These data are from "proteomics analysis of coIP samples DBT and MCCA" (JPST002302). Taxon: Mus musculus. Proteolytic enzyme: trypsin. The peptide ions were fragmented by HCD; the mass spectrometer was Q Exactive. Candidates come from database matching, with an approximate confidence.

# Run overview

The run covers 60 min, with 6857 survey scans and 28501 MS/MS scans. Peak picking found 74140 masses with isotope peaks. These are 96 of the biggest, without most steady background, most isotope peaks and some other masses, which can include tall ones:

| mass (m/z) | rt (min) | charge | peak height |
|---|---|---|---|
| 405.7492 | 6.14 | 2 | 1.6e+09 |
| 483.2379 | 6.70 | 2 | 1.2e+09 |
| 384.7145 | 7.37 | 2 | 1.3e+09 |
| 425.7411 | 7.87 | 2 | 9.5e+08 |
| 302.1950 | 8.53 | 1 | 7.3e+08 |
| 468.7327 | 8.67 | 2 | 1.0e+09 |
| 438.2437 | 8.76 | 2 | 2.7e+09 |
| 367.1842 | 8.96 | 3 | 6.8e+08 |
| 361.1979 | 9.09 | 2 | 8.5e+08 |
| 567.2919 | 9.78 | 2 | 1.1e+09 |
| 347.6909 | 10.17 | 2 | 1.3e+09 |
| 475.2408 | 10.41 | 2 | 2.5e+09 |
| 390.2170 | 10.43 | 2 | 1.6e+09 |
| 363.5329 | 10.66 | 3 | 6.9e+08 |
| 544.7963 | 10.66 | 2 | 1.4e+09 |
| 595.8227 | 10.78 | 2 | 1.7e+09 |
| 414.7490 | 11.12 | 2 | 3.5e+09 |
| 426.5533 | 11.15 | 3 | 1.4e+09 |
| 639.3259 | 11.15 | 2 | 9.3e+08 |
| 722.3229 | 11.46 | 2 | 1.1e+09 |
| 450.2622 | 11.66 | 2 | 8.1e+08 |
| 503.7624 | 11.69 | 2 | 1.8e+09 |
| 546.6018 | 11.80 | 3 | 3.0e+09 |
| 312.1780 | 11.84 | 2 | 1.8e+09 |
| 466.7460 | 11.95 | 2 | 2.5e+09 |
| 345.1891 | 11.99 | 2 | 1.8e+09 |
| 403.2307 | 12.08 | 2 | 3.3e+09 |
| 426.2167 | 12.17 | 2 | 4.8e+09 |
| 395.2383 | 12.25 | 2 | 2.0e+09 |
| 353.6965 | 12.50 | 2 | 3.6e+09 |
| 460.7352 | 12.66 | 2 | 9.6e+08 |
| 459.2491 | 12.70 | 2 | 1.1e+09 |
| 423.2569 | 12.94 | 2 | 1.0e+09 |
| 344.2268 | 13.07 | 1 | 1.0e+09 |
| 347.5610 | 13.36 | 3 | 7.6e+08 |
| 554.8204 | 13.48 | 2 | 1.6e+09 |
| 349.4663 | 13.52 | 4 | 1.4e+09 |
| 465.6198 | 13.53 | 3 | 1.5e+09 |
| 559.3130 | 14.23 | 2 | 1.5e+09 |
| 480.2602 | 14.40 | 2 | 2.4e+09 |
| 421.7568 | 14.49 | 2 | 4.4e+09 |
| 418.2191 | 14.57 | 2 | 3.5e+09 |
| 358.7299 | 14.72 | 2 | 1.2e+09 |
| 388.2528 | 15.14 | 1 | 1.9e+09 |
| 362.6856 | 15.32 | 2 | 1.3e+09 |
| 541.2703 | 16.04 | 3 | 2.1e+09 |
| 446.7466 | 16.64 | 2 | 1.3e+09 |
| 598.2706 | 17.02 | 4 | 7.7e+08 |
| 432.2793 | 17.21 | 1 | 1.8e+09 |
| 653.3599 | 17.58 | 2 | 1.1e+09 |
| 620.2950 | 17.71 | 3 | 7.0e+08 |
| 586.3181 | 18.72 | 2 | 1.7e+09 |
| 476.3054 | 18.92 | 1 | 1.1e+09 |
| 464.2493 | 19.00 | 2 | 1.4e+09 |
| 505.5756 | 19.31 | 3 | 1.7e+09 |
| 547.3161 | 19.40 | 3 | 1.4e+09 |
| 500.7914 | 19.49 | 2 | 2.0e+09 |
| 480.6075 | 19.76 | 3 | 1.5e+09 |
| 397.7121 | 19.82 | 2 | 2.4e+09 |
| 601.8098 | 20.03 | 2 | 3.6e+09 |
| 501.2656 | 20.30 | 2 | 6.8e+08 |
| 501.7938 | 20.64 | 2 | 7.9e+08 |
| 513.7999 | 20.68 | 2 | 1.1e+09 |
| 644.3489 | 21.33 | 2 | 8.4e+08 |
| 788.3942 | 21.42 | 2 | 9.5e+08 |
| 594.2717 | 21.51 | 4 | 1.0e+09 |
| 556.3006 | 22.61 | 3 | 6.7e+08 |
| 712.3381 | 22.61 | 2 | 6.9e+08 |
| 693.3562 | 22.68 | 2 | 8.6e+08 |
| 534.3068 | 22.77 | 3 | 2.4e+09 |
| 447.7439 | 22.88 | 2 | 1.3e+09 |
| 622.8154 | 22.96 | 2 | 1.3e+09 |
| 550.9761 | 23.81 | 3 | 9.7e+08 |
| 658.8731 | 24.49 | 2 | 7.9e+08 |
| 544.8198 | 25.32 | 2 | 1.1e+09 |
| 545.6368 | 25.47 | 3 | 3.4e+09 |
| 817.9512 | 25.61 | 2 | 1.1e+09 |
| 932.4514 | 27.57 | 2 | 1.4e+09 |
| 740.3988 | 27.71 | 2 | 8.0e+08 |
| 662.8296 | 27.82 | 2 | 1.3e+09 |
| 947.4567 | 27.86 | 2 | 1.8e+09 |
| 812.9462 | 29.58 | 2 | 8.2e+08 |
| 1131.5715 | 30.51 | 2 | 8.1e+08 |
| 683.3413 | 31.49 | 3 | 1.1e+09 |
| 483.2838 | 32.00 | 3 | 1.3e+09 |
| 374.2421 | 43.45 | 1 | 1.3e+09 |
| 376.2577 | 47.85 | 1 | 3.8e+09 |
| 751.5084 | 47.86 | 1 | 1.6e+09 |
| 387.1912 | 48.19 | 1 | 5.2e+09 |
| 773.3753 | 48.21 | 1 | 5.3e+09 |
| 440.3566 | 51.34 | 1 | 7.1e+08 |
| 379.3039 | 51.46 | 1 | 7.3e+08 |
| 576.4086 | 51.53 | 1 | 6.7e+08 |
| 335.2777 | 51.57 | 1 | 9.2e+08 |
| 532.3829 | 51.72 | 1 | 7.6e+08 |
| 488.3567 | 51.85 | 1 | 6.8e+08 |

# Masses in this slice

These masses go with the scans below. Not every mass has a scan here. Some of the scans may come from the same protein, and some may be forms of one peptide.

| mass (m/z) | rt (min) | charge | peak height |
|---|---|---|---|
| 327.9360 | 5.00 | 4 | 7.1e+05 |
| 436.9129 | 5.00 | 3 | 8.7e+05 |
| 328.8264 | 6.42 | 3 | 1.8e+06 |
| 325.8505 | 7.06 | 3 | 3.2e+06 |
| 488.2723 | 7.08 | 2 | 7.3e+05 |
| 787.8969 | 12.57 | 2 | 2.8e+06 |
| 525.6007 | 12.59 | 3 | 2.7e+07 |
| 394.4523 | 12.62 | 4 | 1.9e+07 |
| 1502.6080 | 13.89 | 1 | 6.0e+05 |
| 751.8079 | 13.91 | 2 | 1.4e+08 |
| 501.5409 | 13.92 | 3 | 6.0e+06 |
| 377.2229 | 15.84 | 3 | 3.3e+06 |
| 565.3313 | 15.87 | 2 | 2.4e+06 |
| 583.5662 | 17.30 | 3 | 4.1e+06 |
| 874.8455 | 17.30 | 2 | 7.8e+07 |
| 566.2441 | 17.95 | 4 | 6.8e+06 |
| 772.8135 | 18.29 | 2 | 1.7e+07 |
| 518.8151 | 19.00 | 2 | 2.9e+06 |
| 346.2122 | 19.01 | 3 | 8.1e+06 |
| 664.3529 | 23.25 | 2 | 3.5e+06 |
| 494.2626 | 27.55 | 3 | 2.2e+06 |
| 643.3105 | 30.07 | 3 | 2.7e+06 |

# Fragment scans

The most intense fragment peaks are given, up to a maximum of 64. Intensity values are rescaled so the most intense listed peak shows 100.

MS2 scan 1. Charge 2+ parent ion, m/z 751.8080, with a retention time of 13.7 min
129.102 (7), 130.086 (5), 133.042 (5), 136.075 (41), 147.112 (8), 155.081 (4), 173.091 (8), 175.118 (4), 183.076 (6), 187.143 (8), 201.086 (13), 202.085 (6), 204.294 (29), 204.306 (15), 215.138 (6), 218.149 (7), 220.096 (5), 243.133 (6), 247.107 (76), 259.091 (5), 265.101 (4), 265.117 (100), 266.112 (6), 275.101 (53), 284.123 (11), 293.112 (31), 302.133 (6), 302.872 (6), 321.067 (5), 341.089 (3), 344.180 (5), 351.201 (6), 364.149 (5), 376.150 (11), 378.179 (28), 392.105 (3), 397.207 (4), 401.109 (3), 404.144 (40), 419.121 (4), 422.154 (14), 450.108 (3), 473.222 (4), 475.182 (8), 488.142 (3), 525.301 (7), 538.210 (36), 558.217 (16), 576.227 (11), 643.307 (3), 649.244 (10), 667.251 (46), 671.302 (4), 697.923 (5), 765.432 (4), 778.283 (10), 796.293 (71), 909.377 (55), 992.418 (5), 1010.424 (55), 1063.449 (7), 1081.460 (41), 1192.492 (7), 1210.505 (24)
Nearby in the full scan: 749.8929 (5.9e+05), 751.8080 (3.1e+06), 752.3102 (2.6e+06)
Peptide call: EYEATLEEC[+57.0215]C[+57.0215]AK, very strong
Source protein: Albumin (ALB, P02769, Bos taurus), a common contaminant
Peak labels: 265.117 a2 | 796.293 y6 | 909.377 y7 | 1010.424 y8 | 275.101 b2-H2O | 667.251 y5 | 1081.460 y9 | 136.075 imm. Y | 404.144 b3-H2O | 538.210 y4 | 293.112 b2 | 378.179 y3 | 1210.505 y10 | 422.154 b3 | 201.086 int EA | 576.227 b5-H2O | 284.123 int EAT-H2O | 649.244 y5-H2O | 778.283 y6-H2O | 187.143 int TL-CO | 147.112 y1 | 173.091 int AT | 475.182 b4-H2O | 218.149 y2 | 1063.449 y9-H2O | 1192.492 y10-H2O | 129.102 y1-H2O | 215.138 int TL | 183.076 int EA-H2O | 302.133 int EAT | 243.133 int LE | 259.091 int EE | 364.149 int YEA | 321.067 int C[+57.0215]C[+57.0215] | 344.180 int TLE | 133.042 imm. C(cam) | 130.086 y1-NH3 | 992.418 y8-H2O | 419.121 int EEC[+57.0215] | 155.081 int AT-H2O | 473.222 int TLEE | 450.108 int EC[+57.0215]C[+57.0215] | 401.109 int EEC[+57.0215]-H2O | 392.105 int C[+57.0215]C[+57.0215]A

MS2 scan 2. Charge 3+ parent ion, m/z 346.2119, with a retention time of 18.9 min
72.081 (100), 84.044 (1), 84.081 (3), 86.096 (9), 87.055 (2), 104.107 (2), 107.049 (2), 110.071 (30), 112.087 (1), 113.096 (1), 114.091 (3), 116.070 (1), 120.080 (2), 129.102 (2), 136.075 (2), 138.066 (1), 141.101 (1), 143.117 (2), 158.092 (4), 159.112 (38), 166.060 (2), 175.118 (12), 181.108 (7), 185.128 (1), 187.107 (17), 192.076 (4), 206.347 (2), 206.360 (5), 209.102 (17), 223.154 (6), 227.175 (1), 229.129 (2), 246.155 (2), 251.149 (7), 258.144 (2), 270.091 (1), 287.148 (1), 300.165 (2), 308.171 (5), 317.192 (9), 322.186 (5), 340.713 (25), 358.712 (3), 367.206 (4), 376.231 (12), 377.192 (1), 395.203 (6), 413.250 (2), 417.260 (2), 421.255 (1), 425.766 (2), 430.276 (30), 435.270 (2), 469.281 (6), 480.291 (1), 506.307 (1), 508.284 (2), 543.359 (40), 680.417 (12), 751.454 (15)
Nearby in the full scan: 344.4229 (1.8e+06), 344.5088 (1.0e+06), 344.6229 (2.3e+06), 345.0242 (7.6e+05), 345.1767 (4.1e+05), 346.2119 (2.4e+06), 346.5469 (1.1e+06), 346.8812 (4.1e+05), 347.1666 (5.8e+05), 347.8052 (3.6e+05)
Peptide call: VSVAHLLAAR, very strong
Source protein: Protein FAM98A (Fam98a, Q3TJZ6)
Peak labels: 72.081 imm. V | 543.359 y5 | 159.112 a2 | 430.276 y4 | 110.071 imm. H | 340.713 y6 2+ | 209.102 int AH | 187.107 b2 | 751.454 y7 | 680.417 y6 | 376.231 y7 2+ | 175.118 y1 | 86.096 imm. L/I | 317.192 y3 | 251.149 int HL | 181.108 int AH-CO | 223.154 int HL-CO | 469.281 y9 2+ | 395.203 int SVAH | 308.171 int VAH | 322.186 int AHL | 158.092 y1-NH3 | 246.155 y2 | 425.766 y8 2+ | 300.165 y3-NH3 | 229.129 y2-NH3 | 435.270 int AHLL | 258.144 int SVA | 413.250 y4-NH3 | 112.087 imm. R-NH3 | 421.255 int VAHL | 227.175 int LL | 185.128 int LA

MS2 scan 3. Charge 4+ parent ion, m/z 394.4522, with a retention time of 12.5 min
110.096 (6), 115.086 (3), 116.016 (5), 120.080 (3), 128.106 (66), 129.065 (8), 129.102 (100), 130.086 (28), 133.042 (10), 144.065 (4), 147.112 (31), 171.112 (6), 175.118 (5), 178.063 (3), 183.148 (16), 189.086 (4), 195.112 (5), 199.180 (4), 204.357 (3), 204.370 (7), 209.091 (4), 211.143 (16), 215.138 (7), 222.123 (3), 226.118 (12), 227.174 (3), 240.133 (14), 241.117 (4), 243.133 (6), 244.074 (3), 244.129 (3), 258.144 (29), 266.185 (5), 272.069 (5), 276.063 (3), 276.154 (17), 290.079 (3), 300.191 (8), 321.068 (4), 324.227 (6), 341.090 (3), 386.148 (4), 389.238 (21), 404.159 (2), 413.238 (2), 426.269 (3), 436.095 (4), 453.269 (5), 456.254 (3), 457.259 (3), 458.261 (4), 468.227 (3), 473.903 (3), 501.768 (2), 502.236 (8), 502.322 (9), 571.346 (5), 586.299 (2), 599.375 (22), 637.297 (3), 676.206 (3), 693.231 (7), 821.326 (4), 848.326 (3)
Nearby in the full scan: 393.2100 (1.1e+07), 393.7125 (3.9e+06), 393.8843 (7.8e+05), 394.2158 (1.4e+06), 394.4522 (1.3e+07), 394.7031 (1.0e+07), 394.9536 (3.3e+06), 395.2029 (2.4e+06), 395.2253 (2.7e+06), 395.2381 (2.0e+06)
Peptide call: [+42.0106]-LKEC[+57.0215]C[+57.0215]DKPLLEK, strong
Source protein: Albumin (ALB, P02769, Bos taurus), a common contaminant
Peak labels: 129.102 y1-H2O | 128.106 a1 | 147.112 y1 | 258.144 y2-H2O | 130.086 y1-NH3 | 599.375 y5 | 389.238 y3 | 276.154 y2 | 183.148 int PL-CO | 211.143 int PL | 133.042 imm. C(cam) | 502.322 y4 | 300.191 y5 2+ | 215.138 int LE-CO | 324.227 int PLL | 243.133 int LE | 453.269 int PLLE | 266.185 b2-H2O | 272.069 int EC[+57.0215]-H2O | 436.095 int C[+57.0215]C[+57.0215]D | 199.180 int LL-CO | 321.068 int C[+57.0215]C[+57.0215] | 473.903 y11 3+ | 276.063 int C[+57.0215]D | 227.174 int LL | 290.079 int EC[+57.0215] | 848.326 b6 | 637.297 y10-H2O 2+ | 244.129 int DK | 404.159 int C[+57.0215]DK | 413.238 b3 | 501.768 y8 2+

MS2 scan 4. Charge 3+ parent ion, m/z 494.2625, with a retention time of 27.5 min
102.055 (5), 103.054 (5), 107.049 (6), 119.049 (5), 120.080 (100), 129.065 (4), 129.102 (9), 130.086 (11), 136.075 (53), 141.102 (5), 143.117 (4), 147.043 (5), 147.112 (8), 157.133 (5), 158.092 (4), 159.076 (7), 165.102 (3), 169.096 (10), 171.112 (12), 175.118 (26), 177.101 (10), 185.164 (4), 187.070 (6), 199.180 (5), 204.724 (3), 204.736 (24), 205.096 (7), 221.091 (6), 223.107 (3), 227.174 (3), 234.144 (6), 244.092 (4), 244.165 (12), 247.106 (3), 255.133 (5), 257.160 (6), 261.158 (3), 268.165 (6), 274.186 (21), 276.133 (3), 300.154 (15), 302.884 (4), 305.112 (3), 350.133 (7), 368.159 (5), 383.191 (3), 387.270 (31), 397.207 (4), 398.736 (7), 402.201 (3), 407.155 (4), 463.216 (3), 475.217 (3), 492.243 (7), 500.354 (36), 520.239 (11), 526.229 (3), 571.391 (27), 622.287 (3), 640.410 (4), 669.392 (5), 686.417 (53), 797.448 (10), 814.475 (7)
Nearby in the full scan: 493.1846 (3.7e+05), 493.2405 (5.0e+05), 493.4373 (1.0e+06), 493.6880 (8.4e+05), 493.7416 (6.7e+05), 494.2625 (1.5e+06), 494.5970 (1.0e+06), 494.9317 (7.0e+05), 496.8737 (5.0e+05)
Peptide call: LGEYGFQN[+0.9840]AILVR, weak; alternatively LGEYGFQN[+0.9840]ALIVR, weak
Source protein: Albumin (ALB, P02769, Bos taurus), a common contaminant
Peak labels (first sequence): 120.080 imm. F | 136.075 imm. Y | 686.417 y6 | 500.354 y4 | 387.270 y3 | 571.391 y5 | 175.118 y1 | 274.186 y2 | 300.154 b3 | 171.112 b2 | 520.239 b5 | 797.448 y7-NH3 | 177.101 int GF-CO | 492.243 a5 | 159.076 int GE-CO | 814.475 y7 | 350.133 int GEY | 205.096 int GF | 221.091 int YG | 187.070 int GE | 257.160 y2-NH3 | 102.055 imm. E | 199.180 int IL-CO | 669.392 y6-NH3 | 368.159 int YGF | 407.155 int GEYG | 244.092 int QN[+0.9840] | 143.117 a2 | 158.092 y1-NH3 | 463.216 b4 | 276.133 int FQ | 227.174 int IL

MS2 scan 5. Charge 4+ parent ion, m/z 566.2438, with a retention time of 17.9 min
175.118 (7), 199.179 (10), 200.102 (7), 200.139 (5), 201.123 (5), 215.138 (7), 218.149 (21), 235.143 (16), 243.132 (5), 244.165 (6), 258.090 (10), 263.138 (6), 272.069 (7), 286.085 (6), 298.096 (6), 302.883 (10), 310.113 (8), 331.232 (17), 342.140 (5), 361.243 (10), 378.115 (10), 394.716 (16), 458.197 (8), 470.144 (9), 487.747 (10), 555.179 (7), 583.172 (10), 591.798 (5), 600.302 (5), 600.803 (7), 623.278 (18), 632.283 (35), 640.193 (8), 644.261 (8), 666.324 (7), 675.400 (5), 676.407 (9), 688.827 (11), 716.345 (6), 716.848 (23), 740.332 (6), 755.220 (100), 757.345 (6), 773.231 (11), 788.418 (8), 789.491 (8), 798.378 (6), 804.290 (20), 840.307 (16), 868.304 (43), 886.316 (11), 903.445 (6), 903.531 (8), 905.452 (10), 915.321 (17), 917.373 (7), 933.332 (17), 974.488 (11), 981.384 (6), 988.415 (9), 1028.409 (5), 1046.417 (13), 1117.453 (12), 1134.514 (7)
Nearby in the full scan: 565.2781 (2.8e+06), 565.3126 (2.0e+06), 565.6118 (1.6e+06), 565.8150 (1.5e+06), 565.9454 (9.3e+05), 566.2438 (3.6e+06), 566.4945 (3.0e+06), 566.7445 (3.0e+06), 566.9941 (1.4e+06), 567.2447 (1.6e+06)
Peptide call: unassigned

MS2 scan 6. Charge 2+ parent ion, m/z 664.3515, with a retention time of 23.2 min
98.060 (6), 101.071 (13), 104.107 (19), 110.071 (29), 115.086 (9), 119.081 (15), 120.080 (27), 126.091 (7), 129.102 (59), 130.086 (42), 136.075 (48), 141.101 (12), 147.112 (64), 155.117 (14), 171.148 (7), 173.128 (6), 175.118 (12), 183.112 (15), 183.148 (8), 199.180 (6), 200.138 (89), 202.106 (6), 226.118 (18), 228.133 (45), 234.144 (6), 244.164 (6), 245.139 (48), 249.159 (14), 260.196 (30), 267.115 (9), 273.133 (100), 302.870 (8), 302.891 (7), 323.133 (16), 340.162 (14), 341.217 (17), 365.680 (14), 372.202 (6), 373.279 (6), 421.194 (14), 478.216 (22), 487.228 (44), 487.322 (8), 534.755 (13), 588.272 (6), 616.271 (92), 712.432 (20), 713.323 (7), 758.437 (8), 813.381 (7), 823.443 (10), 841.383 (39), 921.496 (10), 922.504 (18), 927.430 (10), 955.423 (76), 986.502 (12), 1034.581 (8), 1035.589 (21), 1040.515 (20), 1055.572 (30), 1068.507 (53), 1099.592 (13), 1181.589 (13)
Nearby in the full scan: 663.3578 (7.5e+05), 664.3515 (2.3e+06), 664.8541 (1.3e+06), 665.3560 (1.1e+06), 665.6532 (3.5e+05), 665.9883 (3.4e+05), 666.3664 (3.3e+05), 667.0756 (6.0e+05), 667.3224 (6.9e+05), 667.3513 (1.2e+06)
Peptide call: unknown

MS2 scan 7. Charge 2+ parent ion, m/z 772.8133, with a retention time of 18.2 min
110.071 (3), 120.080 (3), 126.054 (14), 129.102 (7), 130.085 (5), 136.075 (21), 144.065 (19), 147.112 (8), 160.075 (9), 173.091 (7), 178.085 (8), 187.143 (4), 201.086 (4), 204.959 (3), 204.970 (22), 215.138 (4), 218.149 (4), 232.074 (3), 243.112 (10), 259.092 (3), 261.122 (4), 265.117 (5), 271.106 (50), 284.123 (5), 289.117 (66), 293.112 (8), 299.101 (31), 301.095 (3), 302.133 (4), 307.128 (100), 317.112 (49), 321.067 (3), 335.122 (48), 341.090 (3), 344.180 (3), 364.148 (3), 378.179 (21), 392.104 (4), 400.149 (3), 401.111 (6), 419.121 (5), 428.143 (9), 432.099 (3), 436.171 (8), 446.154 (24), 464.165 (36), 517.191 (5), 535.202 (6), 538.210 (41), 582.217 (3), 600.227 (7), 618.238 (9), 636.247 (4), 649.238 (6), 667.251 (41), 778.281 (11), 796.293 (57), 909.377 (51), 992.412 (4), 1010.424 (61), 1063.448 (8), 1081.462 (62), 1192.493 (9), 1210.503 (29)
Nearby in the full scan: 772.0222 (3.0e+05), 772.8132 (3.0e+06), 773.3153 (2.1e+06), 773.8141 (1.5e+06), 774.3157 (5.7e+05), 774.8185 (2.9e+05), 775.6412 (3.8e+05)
Compared with scan 1, the neutral mass is about 42.01 Da heavier. The peaks in common include that scan's y3, y4, y5, y6, y7, y8, y9 and y10. Moved by the same mass: that scan's b2 to 335.122, b3 to 464.165.
Peptide call: [+42.0106]-EYEATLEEC[+57.0215]C[+57.0215]AK, moderate
Source protein: Albumin (ALB, P02769, Bos taurus), a common contaminant, if the peptide is right
Peak labels: 307.128 a2 | 1081.462 y9 | 1010.424 y8 | 796.293 y6 | 909.377 y7 | 317.112 b2-H2O | 335.122 b2 | 538.210 y4 | 667.251 y5 | 464.165 b3 | 1210.503 y10 | 446.154 b3-H2O | 378.179 y3 | 136.075 imm. Y | 144.065 a1 | 778.281 y6-H2O | 618.238 b5-H2O | 1192.493 y10-H2O | 1063.448 y9-H2O | 436.171 a3 | 293.112 int YE | 147.112 y1 | 129.102 y1-H2O | 173.091 int AT | 401.111 int EEC[+57.0215]-H2O | 535.202 b4 | 649.238 y5-H2O | 517.191 b4-H2O | 265.117 int YE-CO | 130.085 y1-NH3 | 419.121 int EEC[+57.0215] | 284.123 int EAT-H2O | 187.143 int TL-CO | 992.412 y8-H2O | 215.138 int TL | 218.149 y2 | 302.133 int EAT | 636.247 b5 | 201.086 int EA | 392.104 int C[+57.0215]C[+57.0215]A | 321.067 int C[+57.0215]C[+57.0215] | 344.180 int TLE | 259.092 int EE | 364.148 int YEA | 232.074 int C[+57.0215]A

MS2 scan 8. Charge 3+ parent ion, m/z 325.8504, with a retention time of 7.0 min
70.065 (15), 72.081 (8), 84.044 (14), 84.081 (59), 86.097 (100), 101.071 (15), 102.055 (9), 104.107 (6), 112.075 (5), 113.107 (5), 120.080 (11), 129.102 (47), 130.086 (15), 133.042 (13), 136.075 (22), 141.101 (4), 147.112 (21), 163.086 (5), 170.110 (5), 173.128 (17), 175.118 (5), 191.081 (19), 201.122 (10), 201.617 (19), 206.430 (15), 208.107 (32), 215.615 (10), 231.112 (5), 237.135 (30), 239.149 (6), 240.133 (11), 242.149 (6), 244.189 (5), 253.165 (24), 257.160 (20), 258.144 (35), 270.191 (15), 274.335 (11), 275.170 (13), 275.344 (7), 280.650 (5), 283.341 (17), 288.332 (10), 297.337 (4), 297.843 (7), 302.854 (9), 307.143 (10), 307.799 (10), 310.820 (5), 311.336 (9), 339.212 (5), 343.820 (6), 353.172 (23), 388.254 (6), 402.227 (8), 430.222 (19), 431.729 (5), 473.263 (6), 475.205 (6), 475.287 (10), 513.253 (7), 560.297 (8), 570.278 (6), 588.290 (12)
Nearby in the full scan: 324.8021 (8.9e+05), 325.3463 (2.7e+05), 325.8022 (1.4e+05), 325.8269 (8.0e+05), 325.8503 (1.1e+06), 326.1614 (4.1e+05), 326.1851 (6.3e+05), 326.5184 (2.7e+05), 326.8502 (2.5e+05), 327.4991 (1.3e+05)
Peptide call: LRC[+57.0215]ASIQK, very strong
Source protein: Albumin (ALB, P02769, Bos taurus), a common contaminant
Peak labels: 86.097 imm. L/I | 84.081 imm. K-NH3 | 129.102 y1-H2O | 258.144 y2-NH3 | 253.165 b2-NH3 | 147.112 y1 | 257.160 y2-H2O | 430.222 b3 | 130.086 y1-NH3 | 270.191 b2 | 101.071 imm. Q | 84.044 imm. Q-NH3 | 133.042 imm. C(cam) | 275.170 y2 | 588.290 b5 | 475.287 y4 | 215.615 b3 2+ | 402.227 a3 | 560.297 a5 | 388.254 y3 | 475.205 int RC[+57.0215]AS | 570.278 b5-H2O | 431.729 y7 2+

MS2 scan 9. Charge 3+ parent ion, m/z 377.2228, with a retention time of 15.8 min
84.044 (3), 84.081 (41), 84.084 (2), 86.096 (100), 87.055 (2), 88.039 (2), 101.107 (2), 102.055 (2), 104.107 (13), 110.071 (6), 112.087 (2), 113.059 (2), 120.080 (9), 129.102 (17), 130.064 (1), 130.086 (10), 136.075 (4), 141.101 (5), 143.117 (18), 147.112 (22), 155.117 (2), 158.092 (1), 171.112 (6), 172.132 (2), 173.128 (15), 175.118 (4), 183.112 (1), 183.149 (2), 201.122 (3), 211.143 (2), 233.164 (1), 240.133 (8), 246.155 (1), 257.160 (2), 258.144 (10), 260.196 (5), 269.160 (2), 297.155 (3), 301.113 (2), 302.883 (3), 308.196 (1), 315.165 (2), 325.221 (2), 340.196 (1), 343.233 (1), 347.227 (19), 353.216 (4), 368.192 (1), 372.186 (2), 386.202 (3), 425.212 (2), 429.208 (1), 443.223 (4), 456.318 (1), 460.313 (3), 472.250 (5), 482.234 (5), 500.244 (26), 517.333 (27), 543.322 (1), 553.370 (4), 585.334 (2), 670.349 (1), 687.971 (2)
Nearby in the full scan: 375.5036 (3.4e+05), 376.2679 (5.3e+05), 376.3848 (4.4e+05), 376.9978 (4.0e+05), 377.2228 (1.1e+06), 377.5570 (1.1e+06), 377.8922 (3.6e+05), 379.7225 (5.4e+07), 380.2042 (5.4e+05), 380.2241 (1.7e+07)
Peptide call: KADAGGLGISIK, very strong
Source protein: Alpha-1-syntrophin (Snta1, Q61234)
Peak labels: 86.096 imm. L/I | 84.081 imm. K-NH3 | 517.333 y5 | 500.244 b6 | 147.112 y1 | 347.227 y3 | 143.117 int GL-CO | 129.102 y1-H2O | 173.128 int IS-CO | 130.086 y1-NH3 | 258.144 int GIS | 240.133 int GIS-H2O | 171.112 int GL | 482.234 b6-H2O | 472.250 a6 | 260.196 y2 | 443.223 b5 | 460.313 y4 | 201.122 int IS | 386.202 b4 | 297.155 b3-H2O | 301.113 int DAGG | 88.039 imm. D | 425.212 b5-H2O | 101.107 a1 | 315.165 b3 | 670.349 b8 | 183.112 b2-NH3 | 368.192 b4-H2O

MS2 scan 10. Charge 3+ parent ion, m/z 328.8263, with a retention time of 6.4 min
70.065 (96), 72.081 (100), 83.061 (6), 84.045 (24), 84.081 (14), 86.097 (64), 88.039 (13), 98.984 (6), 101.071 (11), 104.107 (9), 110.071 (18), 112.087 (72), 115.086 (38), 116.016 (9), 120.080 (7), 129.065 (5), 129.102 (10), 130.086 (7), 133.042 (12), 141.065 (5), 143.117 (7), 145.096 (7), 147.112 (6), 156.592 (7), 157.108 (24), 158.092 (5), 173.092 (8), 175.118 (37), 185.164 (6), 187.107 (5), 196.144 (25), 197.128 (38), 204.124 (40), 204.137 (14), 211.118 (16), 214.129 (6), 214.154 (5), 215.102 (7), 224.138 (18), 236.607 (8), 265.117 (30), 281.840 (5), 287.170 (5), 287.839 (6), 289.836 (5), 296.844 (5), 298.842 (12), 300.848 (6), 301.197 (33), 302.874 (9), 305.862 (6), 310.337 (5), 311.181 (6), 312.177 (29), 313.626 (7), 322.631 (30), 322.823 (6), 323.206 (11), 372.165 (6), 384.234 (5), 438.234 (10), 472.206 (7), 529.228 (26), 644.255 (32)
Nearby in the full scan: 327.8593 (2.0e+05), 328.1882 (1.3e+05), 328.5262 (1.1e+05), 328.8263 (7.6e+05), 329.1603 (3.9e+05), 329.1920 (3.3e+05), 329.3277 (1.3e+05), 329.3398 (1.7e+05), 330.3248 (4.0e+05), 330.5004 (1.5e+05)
Peptide call: QLVDGC[+57.0215]HR, very strong
Source protein: Alpha-1-syntrophin (Snta1, Q61234)
Peak labels: 72.081 imm. V | 112.087 imm. R-NH3 | 86.097 imm. L/I | 175.118 y1 | 644.255 y5 | 322.631 y5 2+ | 265.117 y4 2+ | 312.177 y2 | 529.228 y4 | 84.045 imm. Q-NH3 | 157.108 y1-H2O | 110.071 imm. H | 224.138 b2-H2O | 88.039 imm. D | 133.042 imm. C(cam) | 323.206 b3-H2O | 101.071 a1 | 438.234 b4-H2O | 236.607 y3 2+ | 156.592 y2 2+ | 472.206 y3 | 313.626 y5-H2O 2+ | 215.102 int VD | 372.165 y6 2+ | 322.823 parent-H2O 3+ | 214.154 a2 | 187.107 int VD-CO | 158.092 y1-NH3

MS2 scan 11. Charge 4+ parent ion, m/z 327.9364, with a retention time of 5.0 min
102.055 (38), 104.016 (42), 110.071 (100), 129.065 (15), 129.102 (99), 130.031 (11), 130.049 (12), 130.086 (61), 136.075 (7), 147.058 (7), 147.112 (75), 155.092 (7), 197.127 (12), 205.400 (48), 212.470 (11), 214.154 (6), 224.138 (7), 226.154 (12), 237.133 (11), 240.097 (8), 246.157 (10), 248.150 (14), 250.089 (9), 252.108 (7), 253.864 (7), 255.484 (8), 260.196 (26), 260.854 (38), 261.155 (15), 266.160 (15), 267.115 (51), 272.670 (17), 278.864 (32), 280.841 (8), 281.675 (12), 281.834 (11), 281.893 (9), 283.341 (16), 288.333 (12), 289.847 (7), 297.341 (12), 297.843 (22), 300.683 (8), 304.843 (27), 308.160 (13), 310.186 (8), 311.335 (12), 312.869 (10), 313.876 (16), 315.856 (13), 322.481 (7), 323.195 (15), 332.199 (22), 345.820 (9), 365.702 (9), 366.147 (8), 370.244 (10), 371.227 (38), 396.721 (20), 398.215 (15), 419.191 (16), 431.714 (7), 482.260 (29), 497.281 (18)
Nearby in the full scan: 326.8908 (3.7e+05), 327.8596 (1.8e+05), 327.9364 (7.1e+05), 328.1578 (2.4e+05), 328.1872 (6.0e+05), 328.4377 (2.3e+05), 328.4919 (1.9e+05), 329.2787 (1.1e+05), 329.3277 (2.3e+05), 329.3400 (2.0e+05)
Peptide call: HKPKATEEQLK, very strong
Source protein: Albumin (ALB, P02769, Bos taurus), a common contaminant
Peak labels: 110.071 imm. H | 129.102 y1-H2O | 147.112 y1 | 130.086 y1-NH3 | 371.227 y3-NH3 | 102.055 imm. E | 260.196 y2 | 332.199 b6 2+ | 396.721 b7 2+ | 272.670 b5-H2O 2+ | 323.195 b6-H2O 2+ | 266.160 b2 | 248.150 b2-H2O | 281.675 b5 2+ | 246.157 b4 2+ | 370.244 y3-H2O

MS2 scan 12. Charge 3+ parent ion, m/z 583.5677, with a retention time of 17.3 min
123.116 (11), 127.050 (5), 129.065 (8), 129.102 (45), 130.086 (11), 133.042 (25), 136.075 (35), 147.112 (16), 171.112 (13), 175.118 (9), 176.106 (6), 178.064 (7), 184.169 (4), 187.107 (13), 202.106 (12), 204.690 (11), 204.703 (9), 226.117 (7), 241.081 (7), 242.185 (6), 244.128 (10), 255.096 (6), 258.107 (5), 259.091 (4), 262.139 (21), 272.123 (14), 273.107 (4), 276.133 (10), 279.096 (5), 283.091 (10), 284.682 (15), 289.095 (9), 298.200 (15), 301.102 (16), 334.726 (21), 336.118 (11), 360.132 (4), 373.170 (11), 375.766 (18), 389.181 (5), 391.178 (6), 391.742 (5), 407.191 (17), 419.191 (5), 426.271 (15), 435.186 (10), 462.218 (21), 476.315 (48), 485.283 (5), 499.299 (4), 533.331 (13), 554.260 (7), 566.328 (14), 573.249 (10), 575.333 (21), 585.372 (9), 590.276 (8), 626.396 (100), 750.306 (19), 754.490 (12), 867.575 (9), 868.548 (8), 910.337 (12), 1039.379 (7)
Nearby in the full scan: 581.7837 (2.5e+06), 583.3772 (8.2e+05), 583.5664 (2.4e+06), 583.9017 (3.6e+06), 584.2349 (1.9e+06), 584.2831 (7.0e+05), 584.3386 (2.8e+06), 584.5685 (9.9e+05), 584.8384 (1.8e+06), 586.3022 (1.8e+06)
Peptide call: YN[+0.9840]GVFQEC[+57.0215]C[+57.0215]QAEDK, very strong
Source protein: Albumin (ALB, P02769, Bos taurus), a common contaminant
Peak labels: 129.102 y1-H2O | 136.075 imm. Y | 133.042 imm. C(cam) | 462.218 y4 | 262.139 y2 | 750.306 y6 | 407.191 a4 | 147.112 y1 | 272.123 int N[+0.9840]GV | 910.337 y7 | 373.170 y3-H2O | 336.118 b3 | 130.086 y1-NH3 | 573.249 y5-NH3 | 435.186 b4 | 244.128 y2-H2O | 590.276 y5 | 1039.379 y8 | 391.178 y3 | 279.096 b2 | 419.191 int N[+0.9840]GVF | 360.132 int C[+57.0215]QA

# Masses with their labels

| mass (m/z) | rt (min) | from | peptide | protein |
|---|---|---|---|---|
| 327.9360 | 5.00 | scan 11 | HKPKATEEQLK | ALB of Bos taurus, a contaminant |
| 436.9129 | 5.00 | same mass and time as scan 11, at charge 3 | HKPKATEEQLK | ALB of Bos taurus, a contaminant |
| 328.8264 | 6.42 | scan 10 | QLVDGC[+57.0215]HR | Snta1 |
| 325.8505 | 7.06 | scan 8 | LRC[+57.0215]ASIQK | ALB of Bos taurus, a contaminant |
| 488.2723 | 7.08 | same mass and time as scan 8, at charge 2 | LRC[+57.0215]ASIQK | ALB of Bos taurus, a contaminant |
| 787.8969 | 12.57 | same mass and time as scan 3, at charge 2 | [+42.0106]-LKEC[+57.0215]C[+57.0215]DKPLLEK | ALB of Bos taurus, a contaminant |
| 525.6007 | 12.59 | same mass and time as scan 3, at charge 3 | [+42.0106]-LKEC[+57.0215]C[+57.0215]DKPLLEK | ALB of Bos taurus, a contaminant |
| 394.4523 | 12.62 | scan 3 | [+42.0106]-LKEC[+57.0215]C[+57.0215]DKPLLEK | ALB of Bos taurus, a contaminant |
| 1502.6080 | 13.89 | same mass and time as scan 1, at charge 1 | EYEATLEEC[+57.0215]C[+57.0215]AK | ALB of Bos taurus, a contaminant |
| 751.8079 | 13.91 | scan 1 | EYEATLEEC[+57.0215]C[+57.0215]AK | ALB of Bos taurus, a contaminant |
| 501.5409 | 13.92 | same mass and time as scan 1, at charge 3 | EYEATLEEC[+57.0215]C[+57.0215]AK | ALB of Bos taurus, a contaminant |
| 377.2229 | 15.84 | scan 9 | KADAGGLGISIK | Snta1 |
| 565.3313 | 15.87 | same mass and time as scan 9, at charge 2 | KADAGGLGISIK | Snta1 |
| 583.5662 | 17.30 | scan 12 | YN[+0.9840]GVFQEC[+57.0215]C[+57.0215]QAEDK | ALB of Bos taurus, a contaminant |
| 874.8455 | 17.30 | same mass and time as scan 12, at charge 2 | YN[+0.9840]GVFQEC[+57.0215]C[+57.0215]QAEDK | ALB of Bos taurus, a contaminant |
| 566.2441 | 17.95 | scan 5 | unknown | - |
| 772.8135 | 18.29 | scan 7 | [+42.0106]-EYEATLEEC[+57.0215]C[+57.0215]AK (uncertain) | ALB of Bos taurus, a contaminant, if the peptide is right |
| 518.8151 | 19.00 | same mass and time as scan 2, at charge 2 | VSVAHLLAAR | Fam98a |
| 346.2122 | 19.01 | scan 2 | VSVAHLLAAR | Fam98a |
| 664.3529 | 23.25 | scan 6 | unknown | - |
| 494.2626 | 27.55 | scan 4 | LGEYGFQN[+0.9840]AILVR (I or L uncertain) | ALB of Bos taurus, a contaminant |
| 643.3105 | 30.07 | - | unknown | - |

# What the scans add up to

- Scans 1, 3, 4, 8, 11 and 12: 6 peptides of Albumin (ALB, P02769, Bos taurus), a common contaminant. These scans cover residues 184-197, 221-228, 298-309, 375-386, 421-433 and 558-568 of its 607 residues. Scan 7 may belong here too.
- Scans 9 and 10: 2 peptides of Alpha-1-syntrophin (Snta1, Q61234). These scans cover residues 86-97 and 393-400 of its 503 residues.